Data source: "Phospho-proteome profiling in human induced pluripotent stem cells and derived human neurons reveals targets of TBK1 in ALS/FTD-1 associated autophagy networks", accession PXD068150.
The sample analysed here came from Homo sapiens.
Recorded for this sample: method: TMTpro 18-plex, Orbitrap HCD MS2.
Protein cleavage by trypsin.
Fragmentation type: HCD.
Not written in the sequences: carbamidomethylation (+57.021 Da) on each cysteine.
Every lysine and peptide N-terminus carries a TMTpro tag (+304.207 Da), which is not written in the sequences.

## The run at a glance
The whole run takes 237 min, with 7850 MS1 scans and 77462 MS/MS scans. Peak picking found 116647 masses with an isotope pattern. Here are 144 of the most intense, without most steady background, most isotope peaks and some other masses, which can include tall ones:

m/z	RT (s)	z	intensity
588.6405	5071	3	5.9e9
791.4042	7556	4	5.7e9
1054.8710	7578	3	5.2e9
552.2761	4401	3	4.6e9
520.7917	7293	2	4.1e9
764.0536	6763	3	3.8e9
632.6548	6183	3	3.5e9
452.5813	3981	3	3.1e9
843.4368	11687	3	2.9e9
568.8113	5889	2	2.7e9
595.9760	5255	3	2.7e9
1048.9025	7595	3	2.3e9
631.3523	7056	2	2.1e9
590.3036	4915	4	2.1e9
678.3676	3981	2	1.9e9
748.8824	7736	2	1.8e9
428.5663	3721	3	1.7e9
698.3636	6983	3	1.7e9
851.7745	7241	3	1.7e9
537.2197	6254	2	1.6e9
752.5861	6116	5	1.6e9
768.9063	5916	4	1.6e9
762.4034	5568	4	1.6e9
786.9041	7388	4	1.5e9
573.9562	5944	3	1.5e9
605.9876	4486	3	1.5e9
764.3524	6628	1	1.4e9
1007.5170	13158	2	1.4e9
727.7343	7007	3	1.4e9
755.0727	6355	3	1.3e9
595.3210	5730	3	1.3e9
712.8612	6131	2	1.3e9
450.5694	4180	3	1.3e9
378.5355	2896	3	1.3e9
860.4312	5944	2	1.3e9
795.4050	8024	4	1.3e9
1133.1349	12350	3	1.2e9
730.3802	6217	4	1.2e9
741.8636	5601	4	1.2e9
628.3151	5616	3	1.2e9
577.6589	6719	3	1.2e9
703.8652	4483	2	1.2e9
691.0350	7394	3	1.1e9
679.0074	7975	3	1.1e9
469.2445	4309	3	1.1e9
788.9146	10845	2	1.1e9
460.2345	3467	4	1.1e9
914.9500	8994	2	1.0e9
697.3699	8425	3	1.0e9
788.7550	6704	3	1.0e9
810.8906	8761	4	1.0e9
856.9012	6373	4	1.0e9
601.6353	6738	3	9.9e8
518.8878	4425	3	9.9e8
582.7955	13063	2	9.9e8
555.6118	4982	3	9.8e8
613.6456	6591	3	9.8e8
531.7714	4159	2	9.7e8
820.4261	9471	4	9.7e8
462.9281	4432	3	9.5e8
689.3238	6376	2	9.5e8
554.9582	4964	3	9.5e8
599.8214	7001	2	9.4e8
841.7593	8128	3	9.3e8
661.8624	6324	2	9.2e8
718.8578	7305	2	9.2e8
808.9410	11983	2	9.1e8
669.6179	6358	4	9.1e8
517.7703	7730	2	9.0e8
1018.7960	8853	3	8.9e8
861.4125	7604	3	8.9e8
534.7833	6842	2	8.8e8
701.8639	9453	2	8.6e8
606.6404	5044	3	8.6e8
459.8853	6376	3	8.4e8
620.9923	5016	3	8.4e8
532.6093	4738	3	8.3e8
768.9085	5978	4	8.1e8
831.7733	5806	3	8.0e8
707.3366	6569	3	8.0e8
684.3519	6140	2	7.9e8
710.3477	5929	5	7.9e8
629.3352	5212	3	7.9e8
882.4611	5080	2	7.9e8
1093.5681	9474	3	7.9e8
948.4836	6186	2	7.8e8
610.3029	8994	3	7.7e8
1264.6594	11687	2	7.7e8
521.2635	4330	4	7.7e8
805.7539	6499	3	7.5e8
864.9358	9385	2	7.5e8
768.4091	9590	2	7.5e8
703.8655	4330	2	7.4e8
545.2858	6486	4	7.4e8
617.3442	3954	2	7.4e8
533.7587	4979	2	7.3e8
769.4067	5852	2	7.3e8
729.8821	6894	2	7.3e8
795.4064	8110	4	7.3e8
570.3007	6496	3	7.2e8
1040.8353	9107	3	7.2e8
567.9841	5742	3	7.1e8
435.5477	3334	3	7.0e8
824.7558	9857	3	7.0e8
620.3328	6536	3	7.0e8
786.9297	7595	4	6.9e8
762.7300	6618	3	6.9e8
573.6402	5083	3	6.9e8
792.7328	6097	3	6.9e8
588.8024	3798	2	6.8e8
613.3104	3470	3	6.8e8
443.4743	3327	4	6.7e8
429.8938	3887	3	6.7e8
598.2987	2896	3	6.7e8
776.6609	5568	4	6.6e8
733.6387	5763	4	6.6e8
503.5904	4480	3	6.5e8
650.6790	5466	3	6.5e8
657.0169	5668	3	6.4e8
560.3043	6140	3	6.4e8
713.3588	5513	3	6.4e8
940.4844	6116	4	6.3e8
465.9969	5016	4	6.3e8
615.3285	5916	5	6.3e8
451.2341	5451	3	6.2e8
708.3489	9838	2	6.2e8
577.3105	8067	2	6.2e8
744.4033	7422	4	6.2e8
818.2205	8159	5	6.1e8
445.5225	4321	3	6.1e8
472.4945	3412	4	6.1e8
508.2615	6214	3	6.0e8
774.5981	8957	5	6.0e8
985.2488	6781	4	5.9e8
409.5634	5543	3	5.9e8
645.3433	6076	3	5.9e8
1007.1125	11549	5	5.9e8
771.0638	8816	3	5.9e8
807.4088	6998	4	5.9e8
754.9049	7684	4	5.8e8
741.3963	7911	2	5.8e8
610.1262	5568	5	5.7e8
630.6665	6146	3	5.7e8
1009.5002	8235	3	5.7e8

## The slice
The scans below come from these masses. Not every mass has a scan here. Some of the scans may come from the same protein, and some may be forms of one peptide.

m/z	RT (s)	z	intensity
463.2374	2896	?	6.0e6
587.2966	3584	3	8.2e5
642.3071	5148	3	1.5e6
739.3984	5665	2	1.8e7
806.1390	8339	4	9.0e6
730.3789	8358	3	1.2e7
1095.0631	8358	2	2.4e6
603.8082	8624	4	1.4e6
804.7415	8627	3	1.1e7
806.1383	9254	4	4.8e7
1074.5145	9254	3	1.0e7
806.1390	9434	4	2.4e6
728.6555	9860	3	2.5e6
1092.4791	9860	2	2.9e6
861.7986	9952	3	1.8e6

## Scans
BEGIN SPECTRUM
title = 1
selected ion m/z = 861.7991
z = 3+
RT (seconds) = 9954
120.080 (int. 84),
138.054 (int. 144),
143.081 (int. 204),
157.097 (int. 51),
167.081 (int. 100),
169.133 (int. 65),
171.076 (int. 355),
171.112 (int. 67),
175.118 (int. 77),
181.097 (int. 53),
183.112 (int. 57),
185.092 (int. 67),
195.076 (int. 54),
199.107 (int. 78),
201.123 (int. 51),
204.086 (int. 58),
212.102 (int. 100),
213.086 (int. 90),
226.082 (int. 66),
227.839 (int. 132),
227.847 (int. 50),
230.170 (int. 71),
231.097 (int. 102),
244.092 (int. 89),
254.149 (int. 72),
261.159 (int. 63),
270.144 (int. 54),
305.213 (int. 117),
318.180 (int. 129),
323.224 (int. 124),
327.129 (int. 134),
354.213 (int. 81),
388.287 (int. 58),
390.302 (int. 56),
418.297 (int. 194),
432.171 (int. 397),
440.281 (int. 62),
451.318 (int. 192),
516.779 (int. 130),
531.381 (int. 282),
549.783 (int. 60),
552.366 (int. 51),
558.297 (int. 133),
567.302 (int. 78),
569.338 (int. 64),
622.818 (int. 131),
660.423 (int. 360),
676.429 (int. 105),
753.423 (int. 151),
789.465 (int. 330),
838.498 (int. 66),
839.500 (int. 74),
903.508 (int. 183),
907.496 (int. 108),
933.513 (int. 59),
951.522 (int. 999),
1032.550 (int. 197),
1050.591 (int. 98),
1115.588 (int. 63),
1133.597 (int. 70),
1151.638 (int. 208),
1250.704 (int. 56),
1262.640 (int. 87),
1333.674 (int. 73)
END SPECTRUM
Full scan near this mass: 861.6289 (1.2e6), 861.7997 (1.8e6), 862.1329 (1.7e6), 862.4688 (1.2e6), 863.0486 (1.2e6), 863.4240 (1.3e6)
What each peak is: y1 = 175.12; y5 = 569.34; y7 = 753.42; y9 = 951.52; y10 = 1050.59; y11 = 1151.64; y12 = 1250.70; b1 = 418.30; b2 = 531.38; b3 = 660.42; b4 = 789.47; b5 = 903.51; b6 = 1032.55; b7 = 1133.60; b8 = 1262.64; b9 = 1333.67; y3-NH3 = 354.21; y9-H2O = 933.51; b7-H2O = 1115.59; a1 = 390.30; int PS-CO = 157.10; int PS-H2O = 167.08; int AV = 171.11; int PT-H2O = 181.10; int VT-H2O = 183.11; int PS = 185.09; int PT = 199.11; int VT = 201.12; int ET-H2O = 213.09; int EN-H2O = 226.08; int ET = 231.10; int EN = 244.09; intact tag = 305.21
Putative IDs:
#1 LLEENETEAVTVPTPSPTPVR | near certain, 99%

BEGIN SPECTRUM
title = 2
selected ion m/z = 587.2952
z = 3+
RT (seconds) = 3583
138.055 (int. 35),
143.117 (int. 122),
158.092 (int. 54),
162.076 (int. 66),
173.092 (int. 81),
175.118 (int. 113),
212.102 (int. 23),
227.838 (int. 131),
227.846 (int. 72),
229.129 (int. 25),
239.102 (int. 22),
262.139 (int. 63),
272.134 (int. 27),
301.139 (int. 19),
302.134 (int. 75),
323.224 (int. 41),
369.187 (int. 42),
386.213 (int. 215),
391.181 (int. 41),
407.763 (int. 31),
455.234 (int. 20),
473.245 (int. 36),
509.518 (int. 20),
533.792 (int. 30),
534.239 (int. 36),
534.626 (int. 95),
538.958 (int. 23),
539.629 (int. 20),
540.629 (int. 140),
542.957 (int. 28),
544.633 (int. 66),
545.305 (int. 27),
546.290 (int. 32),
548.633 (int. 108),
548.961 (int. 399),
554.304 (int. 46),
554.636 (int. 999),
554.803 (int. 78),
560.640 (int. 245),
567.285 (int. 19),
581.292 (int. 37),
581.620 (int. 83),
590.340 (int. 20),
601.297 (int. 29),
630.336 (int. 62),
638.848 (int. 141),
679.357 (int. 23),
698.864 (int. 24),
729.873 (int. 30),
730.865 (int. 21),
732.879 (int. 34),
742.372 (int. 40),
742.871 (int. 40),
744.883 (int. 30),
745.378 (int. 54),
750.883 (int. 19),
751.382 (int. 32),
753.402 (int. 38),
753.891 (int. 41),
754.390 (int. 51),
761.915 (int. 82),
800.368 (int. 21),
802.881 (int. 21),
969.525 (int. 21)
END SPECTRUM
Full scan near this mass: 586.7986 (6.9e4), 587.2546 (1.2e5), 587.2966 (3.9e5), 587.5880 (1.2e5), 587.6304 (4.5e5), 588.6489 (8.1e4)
What each peak is: y1 = 175.12; y4 = 386.21; b7++ = 554.80; y1-NH3 = 158.09; y3-NH3 = 272.13; y4-NH3 = 369.19; y5-H3PO4 = 455.23; y6-H3PO4 = 554.30; y12-H3PO4++ = 601.30; b7-NH3++ = 546.29; b9-H3PO4++ = 638.85; prec-H3PO4+++ = 554.64; prec-H2O+++ = 581.29; prec-NH3+++ = 581.62; int PGG = 212.10
Putative IDs:
#1 RTSSSERVS[Phospho]PGGR | very likely, 85%

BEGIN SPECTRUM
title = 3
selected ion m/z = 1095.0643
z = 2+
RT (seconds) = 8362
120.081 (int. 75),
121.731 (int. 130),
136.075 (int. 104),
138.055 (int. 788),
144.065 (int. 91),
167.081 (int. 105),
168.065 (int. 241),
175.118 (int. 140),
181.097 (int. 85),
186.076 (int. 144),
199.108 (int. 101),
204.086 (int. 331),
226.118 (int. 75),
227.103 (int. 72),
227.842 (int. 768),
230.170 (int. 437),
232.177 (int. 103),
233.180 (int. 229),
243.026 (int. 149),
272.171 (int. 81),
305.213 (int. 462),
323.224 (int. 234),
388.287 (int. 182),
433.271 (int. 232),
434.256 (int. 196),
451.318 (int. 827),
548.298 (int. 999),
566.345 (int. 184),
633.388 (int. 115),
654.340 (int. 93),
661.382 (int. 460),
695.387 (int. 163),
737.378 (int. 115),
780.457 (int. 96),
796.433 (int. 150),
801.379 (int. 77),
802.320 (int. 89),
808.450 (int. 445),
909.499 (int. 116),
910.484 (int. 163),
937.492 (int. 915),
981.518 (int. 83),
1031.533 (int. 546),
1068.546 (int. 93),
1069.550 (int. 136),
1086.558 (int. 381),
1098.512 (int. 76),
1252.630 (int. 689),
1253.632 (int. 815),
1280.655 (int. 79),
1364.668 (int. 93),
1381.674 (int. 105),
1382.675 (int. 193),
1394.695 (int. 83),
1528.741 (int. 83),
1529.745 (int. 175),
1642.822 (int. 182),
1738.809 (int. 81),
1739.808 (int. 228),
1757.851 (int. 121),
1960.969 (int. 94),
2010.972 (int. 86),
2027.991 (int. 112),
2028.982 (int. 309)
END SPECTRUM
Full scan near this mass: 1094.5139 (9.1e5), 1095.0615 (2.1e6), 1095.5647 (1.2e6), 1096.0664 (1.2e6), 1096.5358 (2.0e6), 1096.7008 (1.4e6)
What each peak is: y1 = 451.32; y2 = 566.35; y3 = 695.39; y4 = 796.43; y5 = 910.48; y6 = 981.52; y7 = 1068.55; y9 = 1252.63; y10 = 1381.67; y11 = 1528.74; b1 = 433.27; b2 = 548.30; b3 = 661.38; b4 = 808.45; b5 = 937.49; b13 = 1738.81; a3 = 633.39; a4 = 780.46; a5 = 909.50; prec-NH3++ = 1086.56; int EP-CO = 199.11; int EP = 227.10; imm F = 120.08; intact tag = 305.21; y9 isotope = 1253.63
Putative IDs:
#1 QDLFEPSSANTEDK | near certain, 99%

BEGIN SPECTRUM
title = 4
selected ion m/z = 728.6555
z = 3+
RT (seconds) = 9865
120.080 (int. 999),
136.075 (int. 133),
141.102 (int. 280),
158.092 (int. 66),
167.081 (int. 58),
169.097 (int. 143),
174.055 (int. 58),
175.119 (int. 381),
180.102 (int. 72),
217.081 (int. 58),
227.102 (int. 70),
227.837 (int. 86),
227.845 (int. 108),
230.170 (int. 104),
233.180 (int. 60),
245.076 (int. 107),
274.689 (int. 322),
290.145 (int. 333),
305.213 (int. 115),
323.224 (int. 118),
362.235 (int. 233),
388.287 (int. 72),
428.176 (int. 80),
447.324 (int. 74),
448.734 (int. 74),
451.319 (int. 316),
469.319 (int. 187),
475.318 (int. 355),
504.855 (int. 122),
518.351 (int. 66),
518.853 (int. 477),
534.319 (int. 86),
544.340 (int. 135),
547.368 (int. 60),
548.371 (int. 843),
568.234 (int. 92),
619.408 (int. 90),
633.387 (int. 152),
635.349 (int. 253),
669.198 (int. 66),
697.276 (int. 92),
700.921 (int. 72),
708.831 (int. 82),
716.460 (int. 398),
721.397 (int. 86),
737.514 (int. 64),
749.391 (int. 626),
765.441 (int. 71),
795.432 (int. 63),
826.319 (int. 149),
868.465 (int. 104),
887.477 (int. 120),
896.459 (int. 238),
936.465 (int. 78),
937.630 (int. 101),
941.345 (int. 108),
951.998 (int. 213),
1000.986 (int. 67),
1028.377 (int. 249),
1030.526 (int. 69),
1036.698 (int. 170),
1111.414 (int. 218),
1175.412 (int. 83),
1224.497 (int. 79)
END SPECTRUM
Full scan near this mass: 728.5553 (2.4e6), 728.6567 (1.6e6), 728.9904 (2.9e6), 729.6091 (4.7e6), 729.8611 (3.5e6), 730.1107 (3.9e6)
What each peak is: y1 = 175.12; y2 = 290.15; y4 = 568.23; y5 = 697.28; y6 = 826.32; y7 = 941.35; y8 = 1028.38; y9 = 1175.41; b1 = 362.24; b2 = 475.32; b3 = 635.35; b4 = 749.39; b5 = 896.46; y1-NH3 = 158.09; y9-CH4SO = 1111.41; y10-CH4SO = 1224.50; a2 = 447.32; a4 = 721.40; a5 = 868.47; int DE-CO = 217.08; int DE = 245.08; imm F = 120.08; imm Y = 136.08; intact tag = 305.21
Putative IDs:
#1 GLCNFLM[Oxidation]SDEEYDDR | near certain, 99%

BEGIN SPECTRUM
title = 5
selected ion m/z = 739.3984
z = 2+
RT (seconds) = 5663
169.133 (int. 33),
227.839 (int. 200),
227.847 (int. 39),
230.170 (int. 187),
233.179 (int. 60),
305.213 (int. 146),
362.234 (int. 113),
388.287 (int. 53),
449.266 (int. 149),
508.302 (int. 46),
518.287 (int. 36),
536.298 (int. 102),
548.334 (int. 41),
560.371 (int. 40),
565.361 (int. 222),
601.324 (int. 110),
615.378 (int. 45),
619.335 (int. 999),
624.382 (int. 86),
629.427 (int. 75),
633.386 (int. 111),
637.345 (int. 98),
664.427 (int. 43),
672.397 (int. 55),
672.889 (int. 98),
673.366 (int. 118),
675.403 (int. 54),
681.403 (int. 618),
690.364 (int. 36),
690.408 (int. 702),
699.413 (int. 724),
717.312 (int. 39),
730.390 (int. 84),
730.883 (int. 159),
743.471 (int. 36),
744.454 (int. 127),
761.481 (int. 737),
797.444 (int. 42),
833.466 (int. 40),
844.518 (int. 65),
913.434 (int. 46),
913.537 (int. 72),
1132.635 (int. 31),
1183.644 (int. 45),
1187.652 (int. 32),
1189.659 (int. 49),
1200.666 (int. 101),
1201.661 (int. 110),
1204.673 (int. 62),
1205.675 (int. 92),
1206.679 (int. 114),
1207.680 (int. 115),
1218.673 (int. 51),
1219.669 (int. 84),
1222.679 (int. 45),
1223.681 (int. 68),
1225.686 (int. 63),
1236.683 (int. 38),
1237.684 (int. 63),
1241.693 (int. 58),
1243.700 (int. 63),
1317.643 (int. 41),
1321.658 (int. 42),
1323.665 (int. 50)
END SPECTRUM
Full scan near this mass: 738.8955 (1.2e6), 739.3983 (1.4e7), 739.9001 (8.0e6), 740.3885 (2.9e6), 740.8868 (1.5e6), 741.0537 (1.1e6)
What each peak is: y2 = 565.36; y3 = 664.43; y4 = 761.48; b1 = 362.23; b2 = 449.27; b3 = 536.30; b4 = 717.31; b6 = 913.43; b7++ = 673.37; y2-NH3 = 548.33; y4-H2O = 743.47; y4-NH3 = 744.45; y5-H3PO4 = 844.52; b3-H2O = 518.29; b4-H3PO4 = 619.34; b7-H3PO4++ = 624.38; a3 = 508.30; prec-H3PO4++ = 690.41; prec-H2O++ = 730.39; prec-NH3++ = 730.88; int PVK = 629.43; intact tag = 305.21
Putative IDs:
#1 GSST[Phospho]PVKN | near certain, 98%

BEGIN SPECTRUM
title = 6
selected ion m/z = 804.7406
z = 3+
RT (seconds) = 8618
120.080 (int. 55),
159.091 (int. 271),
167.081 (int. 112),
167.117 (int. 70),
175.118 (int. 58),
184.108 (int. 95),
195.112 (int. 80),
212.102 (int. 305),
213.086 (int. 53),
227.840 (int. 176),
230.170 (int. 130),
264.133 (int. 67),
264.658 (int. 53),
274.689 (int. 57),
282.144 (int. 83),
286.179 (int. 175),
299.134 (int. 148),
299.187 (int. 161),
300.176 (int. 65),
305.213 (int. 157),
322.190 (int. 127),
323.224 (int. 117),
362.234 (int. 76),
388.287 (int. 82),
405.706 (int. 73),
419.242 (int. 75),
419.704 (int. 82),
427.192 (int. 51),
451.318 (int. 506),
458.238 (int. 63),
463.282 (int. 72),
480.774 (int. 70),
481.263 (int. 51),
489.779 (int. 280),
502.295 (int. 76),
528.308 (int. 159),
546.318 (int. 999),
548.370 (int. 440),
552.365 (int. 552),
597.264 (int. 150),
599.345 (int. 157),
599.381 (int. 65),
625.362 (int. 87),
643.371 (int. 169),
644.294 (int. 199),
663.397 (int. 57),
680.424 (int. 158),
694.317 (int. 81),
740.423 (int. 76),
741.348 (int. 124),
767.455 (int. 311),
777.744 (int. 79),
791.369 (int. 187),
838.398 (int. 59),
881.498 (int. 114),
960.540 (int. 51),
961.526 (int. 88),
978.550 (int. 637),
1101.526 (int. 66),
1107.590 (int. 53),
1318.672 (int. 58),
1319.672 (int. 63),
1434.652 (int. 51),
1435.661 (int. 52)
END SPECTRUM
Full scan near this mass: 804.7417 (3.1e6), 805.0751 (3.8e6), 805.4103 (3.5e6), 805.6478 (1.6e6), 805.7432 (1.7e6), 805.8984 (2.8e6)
What each peak is: y1 = 451.32; y2 = 552.37; y3 = 680.42; y4 = 767.46; y5 = 881.50; y6 = 978.55; y6++ = 489.78; y7 = 1107.59; b1 = 362.23; b2 = 463.28; b3 = 644.29; b4 = 741.35; b5 = 838.40; b10 = 1434.65; y3-NH3 = 663.40; y6-H2O = 960.54; y6-NH3 = 961.53; y6-H2O++ = 480.77; y6-NH3++ = 481.26; b3-H3PO4 = 546.32; b4-H3PO4 = 643.37; b5-H3PO4 = 740.42; b8-H2O = 1101.53; int PP-CO = 167.12; int PN-CO = 184.11; int PP = 195.11; int PN = 212.10; int PPS-H2O = 264.13; int PPS = 282.14; int PNS = 299.13; int PNSQ = 427.19; int PPSWE = 597.26; int PPPSWE = 694.32; imm W = 159.09; intact tag = 305.21; b10 isotope = 1435.66
Putative IDs:
#1 GTT[Phospho]PPPPSWEPNSQTK | near certain, 98%

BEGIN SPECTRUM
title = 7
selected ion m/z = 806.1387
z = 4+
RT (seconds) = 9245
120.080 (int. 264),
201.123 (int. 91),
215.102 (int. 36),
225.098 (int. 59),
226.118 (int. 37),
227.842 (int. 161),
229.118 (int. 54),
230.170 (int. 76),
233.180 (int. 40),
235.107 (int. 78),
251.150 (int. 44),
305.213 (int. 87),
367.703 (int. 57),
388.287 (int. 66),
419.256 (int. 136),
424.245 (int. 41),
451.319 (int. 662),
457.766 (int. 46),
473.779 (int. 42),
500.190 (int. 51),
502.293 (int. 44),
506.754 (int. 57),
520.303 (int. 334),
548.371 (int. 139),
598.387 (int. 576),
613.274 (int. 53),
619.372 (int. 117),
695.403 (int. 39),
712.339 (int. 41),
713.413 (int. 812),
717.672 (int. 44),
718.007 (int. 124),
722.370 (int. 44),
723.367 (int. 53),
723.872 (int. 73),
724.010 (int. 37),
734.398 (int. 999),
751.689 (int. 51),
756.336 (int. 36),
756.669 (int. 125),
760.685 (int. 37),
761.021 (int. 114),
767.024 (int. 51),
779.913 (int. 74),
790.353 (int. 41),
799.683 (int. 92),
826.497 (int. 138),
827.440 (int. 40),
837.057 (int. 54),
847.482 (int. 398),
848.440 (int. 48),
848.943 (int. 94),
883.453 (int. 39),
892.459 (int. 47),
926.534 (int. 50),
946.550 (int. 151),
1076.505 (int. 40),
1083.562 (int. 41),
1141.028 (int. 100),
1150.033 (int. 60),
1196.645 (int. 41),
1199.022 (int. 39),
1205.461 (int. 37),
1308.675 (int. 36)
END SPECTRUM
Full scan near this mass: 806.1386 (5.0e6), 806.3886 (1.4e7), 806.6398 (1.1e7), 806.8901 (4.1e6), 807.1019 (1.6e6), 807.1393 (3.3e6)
What each peak is: y1 = 451.32; y2 = 598.39; y3 = 713.41; y4 = 826.50; b1 = 419.26; b2 = 520.30; b3 = 619.37; b4 = 734.40; b5 = 847.48; b6 = 946.55; b9 = 1308.68; b10++ = 723.37; b11++ = 779.91; b12++ = 848.44; b17+++ = 756.34; y3-H2O = 695.40; b2-H2O = 502.29; int TV = 201.12; int VD = 215.10; int HS = 225.10; int DL = 229.12; int HI = 251.15; int TTCH = 500.19; imm F = 120.08; intact tag = 305.21; b10++ isotope = 723.87; b12++ isotope = 848.94
Putative IDs:
#1 NTVDLVTTCHIHSSS[Phospho]DDEIDFK | long shot, 35%
#2 NTVDLVTTCHIHSS[Phospho]SDDEIDFK | long shot, 35%
#3 NTVDLVTTCHIHS[Phospho]SSDDEIDFK | long shot, 25%
The peaks do not settle the modification site.

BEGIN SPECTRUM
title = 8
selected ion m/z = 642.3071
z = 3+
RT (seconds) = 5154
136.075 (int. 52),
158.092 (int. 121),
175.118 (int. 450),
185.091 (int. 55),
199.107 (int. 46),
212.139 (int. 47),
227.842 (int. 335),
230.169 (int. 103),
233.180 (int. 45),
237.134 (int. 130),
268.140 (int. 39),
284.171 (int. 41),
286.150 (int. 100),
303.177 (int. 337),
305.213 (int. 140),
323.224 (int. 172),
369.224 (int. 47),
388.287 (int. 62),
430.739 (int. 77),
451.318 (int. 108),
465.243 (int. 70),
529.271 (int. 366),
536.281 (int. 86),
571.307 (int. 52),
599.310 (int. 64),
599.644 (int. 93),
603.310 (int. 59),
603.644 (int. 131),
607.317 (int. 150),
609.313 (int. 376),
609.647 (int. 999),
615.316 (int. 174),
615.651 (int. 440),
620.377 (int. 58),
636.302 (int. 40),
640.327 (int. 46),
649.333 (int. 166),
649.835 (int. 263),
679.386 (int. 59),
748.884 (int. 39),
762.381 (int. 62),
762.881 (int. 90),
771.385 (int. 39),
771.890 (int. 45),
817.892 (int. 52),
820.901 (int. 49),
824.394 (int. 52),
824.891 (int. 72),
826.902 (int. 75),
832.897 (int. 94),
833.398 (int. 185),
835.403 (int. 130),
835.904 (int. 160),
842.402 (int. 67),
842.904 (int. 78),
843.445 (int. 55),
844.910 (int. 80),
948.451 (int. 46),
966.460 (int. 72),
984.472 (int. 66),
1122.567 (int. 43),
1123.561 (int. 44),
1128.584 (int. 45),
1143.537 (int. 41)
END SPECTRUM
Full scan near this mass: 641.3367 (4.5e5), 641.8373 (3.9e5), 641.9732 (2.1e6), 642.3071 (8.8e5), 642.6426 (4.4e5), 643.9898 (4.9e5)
What each peak is: y1 = 175.12; y2 = 303.18; y4 = 529.27; b1 = 465.24; b2 = 536.28; b3 = 607.32; b5++ = 430.74; b8++ = 571.31; y1-NH3 = 158.09; y2-NH3 = 286.15; y9-H3PO4 = 966.46; y10-H3PO4 = 1122.57; b5-NH3 = 843.45; b10-H3PO4++ = 649.33; b12-H3PO4++ = 762.38; prec-H3PO4+++ = 609.31; prec-NH3+++ = 636.30; intact tag = 305.21; prec-H3PO4+++ isotope = 609.65; b10-H3PO4++ isotope = 649.84; b12-H3PO4++ isotope = 762.88; y10-H3PO4 isotope = 1123.56
Putative IDs:
#1 CAAPRPPSSS[Phospho]PEQR with an M+1 precursor | very likely, 90%
#2 CAAPRPPSS[Phospho]SPEQR with an M+1 precursor | long shot, 5%
The peaks do not settle the modification site.

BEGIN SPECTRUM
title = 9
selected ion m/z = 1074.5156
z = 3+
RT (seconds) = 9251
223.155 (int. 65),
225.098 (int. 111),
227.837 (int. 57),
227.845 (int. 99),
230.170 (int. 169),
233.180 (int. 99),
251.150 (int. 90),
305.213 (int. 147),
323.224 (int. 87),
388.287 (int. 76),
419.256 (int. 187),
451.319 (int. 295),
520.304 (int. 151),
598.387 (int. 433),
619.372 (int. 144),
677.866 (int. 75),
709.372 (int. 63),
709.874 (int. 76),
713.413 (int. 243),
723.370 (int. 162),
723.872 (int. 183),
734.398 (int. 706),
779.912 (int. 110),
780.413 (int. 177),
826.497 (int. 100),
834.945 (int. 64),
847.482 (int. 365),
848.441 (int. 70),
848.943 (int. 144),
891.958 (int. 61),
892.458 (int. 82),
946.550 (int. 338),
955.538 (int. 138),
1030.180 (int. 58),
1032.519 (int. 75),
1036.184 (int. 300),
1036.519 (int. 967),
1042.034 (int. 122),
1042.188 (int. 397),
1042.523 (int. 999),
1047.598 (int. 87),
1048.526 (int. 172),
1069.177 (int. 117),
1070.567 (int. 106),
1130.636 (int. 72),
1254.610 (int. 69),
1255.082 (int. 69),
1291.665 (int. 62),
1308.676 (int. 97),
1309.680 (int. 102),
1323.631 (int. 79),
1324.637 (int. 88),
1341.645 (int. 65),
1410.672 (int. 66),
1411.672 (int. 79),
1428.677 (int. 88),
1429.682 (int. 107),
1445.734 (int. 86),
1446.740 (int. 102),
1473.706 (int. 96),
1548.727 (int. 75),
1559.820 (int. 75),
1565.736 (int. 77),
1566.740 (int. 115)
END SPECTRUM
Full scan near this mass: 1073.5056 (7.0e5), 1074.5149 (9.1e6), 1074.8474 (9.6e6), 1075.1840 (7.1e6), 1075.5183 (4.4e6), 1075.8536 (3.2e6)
What each peak is: y1 = 451.32; y2 = 598.39; y3 = 713.41; y4 = 826.50; y5 = 955.54; y6 = 1070.57; b1 = 419.26; b2 = 520.30; b3 = 619.37; b4 = 734.40; b5 = 847.48; b6 = 946.55; b7 = 1047.60; b9 = 1308.68; b10 = 1445.73; b10++ = 723.37; b11++ = 779.91; b12++ = 848.44; b13++ = 891.96; y8-H3PO4 = 1254.61; y9-H3PO4 = 1341.65; y10-H3PO4 = 1428.68; y11-H3PO4 = 1565.74; b8-H2O = 1130.64; int HI-CO = 223.16; int HS = 225.10; int HI = 251.15; intact tag = 305.21; b10++ isotope = 723.87; b11++ isotope = 780.41; b13++ isotope = 892.46; b9 isotope = 1309.68; y10-H3PO4 isotope = 1429.68; b10 isotope = 1446.74; y11-H3PO4 isotope = 1566.74
Putative IDs:
#1 NTVDLVTTCHIHSSS[Phospho]DDEIDFK | likely, 75%
#2 NTVDLVTTCHIHSS[Phospho]SDDEIDFK | long shot, 25%
The peaks do not settle the modification site.

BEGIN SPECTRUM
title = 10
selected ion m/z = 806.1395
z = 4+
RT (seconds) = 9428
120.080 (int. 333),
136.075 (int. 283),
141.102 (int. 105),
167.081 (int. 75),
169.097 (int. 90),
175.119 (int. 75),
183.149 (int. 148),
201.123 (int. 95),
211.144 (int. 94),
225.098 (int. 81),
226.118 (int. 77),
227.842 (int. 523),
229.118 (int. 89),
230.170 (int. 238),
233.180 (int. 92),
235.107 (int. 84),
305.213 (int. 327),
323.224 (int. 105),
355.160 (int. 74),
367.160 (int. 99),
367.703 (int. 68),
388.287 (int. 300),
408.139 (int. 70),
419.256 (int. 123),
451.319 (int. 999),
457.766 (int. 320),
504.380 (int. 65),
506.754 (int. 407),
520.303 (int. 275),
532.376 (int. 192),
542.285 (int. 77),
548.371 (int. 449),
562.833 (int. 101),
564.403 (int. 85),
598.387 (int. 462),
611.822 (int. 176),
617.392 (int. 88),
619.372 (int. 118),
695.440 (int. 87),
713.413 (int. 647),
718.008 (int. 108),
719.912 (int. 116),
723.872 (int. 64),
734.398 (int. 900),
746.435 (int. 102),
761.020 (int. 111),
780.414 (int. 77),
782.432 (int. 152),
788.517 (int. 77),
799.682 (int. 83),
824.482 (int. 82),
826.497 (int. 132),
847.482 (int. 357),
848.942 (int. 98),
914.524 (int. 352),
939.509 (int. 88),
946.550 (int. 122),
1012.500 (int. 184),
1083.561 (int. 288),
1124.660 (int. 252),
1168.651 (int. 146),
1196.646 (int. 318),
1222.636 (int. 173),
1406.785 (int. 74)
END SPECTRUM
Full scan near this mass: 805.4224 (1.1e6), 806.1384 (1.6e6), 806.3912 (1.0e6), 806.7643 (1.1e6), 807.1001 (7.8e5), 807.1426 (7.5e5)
What each peak is: y1 = 451.32; y2 = 598.39; y3 = 713.41; y4 = 826.50; b1 = 419.26; b2 = 520.30; b3 = 619.37; b4 = 734.40; b5 = 847.48; b6 = 946.55; imm F = 120.08; intact tag = 305.21
Putative IDs:
#1 NTVDLVTTCHIHS[Phospho]SSDDEIDFK | long shot, 25%
#2 NTVDLVTT[Phospho]CHIHSSSDDEIDFK | long shot, 20%
#3 NTVDLVT[Phospho]TCHIHSSSDDEIDFK | long shot, 20%
#4 NTVDLVTTCHIHSS[Phospho]SDDEIDFK | long shot, 15%
The peaks do not settle the modification site.

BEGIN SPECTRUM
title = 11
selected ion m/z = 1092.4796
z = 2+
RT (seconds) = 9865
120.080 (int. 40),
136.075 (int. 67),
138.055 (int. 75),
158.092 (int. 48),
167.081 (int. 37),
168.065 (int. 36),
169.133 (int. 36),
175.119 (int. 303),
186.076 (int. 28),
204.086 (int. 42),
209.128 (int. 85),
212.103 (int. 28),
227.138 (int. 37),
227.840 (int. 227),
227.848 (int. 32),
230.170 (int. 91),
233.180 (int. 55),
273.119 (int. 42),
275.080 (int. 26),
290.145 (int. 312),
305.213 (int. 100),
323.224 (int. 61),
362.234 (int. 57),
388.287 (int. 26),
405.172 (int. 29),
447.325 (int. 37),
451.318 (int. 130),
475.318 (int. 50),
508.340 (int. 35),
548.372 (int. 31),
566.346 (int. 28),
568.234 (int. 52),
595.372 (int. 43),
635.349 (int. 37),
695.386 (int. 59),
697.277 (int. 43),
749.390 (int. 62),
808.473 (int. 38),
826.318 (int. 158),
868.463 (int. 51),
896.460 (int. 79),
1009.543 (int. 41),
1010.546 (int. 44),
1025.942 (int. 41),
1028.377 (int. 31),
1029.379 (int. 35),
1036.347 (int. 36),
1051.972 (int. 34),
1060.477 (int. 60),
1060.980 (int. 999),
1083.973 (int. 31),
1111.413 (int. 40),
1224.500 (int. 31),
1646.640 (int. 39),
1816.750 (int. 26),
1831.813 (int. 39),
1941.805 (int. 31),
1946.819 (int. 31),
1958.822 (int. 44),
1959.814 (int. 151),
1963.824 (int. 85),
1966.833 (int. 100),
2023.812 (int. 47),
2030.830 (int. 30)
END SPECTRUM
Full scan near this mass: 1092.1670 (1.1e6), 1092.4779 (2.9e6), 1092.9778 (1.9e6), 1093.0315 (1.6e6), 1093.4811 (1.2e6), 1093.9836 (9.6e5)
The same neutral mass as scan 4, at another charge and at about the same time. Shared peaks include scan 4's b4, b5, y1, y2, y4, y5, y6 and y8.
What each peak is: y1 = 175.12; y2 = 290.15; y3 = 405.17; y4 = 568.23; y5 = 697.28; y6 = 826.32; y8 = 1028.38; b1 = 362.23; b2 = 475.32; b3 = 635.35; b4 = 749.39; b5 = 896.46; b6 = 1009.54; y1-NH3 = 158.09; y2-NH3 = 273.12; y9-CH4SO = 1111.41; y10-CH4SO = 1224.50; a2 = 447.33; a5 = 868.46; prec-CH4SO++ = 1060.48; prec-NH3++ = 1083.97; imm F = 120.08; imm Y = 136.08; intact tag = 305.21; b6 isotope = 1010.55; y8 isotope = 1029.38
Putative IDs:
#1 GLCNFLM[Oxidation]SDEEYDDR | near certain, 99%

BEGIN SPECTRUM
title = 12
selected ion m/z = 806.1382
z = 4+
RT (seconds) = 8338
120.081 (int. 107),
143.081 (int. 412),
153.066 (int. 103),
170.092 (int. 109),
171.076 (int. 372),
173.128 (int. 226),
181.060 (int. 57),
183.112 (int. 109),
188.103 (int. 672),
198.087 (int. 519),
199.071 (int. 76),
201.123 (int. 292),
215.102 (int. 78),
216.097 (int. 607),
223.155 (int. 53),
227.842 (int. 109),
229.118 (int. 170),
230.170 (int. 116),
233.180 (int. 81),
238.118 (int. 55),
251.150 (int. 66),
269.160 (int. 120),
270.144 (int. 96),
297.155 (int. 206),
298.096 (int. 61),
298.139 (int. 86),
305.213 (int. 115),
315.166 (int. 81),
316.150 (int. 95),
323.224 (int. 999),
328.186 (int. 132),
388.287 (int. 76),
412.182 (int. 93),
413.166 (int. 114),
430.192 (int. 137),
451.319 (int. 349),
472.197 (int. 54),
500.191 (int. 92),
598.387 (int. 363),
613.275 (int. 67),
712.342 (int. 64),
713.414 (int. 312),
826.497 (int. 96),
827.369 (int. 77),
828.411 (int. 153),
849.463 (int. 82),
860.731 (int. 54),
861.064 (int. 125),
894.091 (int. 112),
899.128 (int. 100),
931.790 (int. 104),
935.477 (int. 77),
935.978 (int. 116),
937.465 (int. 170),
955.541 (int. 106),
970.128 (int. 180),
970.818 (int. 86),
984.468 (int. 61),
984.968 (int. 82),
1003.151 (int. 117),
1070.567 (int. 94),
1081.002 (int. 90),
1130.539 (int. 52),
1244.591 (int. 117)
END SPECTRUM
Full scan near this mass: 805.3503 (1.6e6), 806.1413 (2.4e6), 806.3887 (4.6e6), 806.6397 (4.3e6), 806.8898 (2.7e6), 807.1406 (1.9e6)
What each peak is: y1 = 451.32; y2 = 598.39; y3 = 713.41; y4 = 826.50; y5 = 955.54; y6 = 1070.57; b14++ = 935.48; imm F = 120.08; intact tag = 305.21; b14++ isotope = 935.98
Putative IDs:
#1 NTVDLVTTCHIHSSS[Phospho]DDEIDFK | long shot, 20%
#2 NTVDLVT[Phospho]TCHIHSSSDDEIDFK | long shot, 20%
#3 NT[Phospho]VDLVTTCHIHSSSDDEIDFK | long shot, 15%
#4 NTVDLVTT[Phospho]CHIHSSSDDEIDFK | long shot, 10%
The peaks do not settle the modification site.

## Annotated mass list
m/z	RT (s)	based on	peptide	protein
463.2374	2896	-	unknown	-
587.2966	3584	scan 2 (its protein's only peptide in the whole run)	RTSSSERVS[Phospho]PGGR	EML1 (rests on one peptide)
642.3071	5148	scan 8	CAAPRPPSSS[Phospho]PEQR with an M+1 precursor (site uncertain)	PPP6R3
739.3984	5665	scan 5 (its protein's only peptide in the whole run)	GSST[Phospho]PVKN	DCTN6 (rests on one peptide)
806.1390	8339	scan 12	NTVDLVTTCHIHSSS[Phospho]DDEIDFK (only a guess)	PPP6R3, if the peptide is right
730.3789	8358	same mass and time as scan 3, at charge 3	QDLFEPSSANTEDK	PPP6R3
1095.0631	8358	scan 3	QDLFEPSSANTEDK	PPP6R3
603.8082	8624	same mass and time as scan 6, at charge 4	GTT[Phospho]PPPPSWEPNSQTK	LATS1
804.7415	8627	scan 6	GTT[Phospho]PPPPSWEPNSQTK	LATS1
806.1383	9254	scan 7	NTVDLVTTCHIHSSS[Phospho]DDEIDFK (site uncertain)	PPP6R3
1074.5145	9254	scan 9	NTVDLVTTCHIHSSS[Phospho]DDEIDFK (site uncertain)	PPP6R3
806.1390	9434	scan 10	NTVDLVTTCHIHS[Phospho]SSDDEIDFK (site uncertain)	PPP6R3
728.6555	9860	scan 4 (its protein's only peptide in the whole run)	GLCNFLM[Oxidation]SDEEYDDR	GTF3C4 (rests on one peptide)
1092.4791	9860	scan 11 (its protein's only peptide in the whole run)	GLCNFLM[Oxidation]SDEEYDDR	GTF3C4 (rests on one peptide)
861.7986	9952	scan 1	LLEENETEAVTVPTPSPTPVR	BAIAP2L1

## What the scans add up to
- Scans 3, 7, 8, 9 and 10: 3 peptides of Serine/threonine-protein phosphatase 6 regulatory subunit 3 (PPP6R3, Q5H9R7). These scans cover residues 511-532, 659-672 and 844-857 of its 873 residues. Scan 12 may belong here too.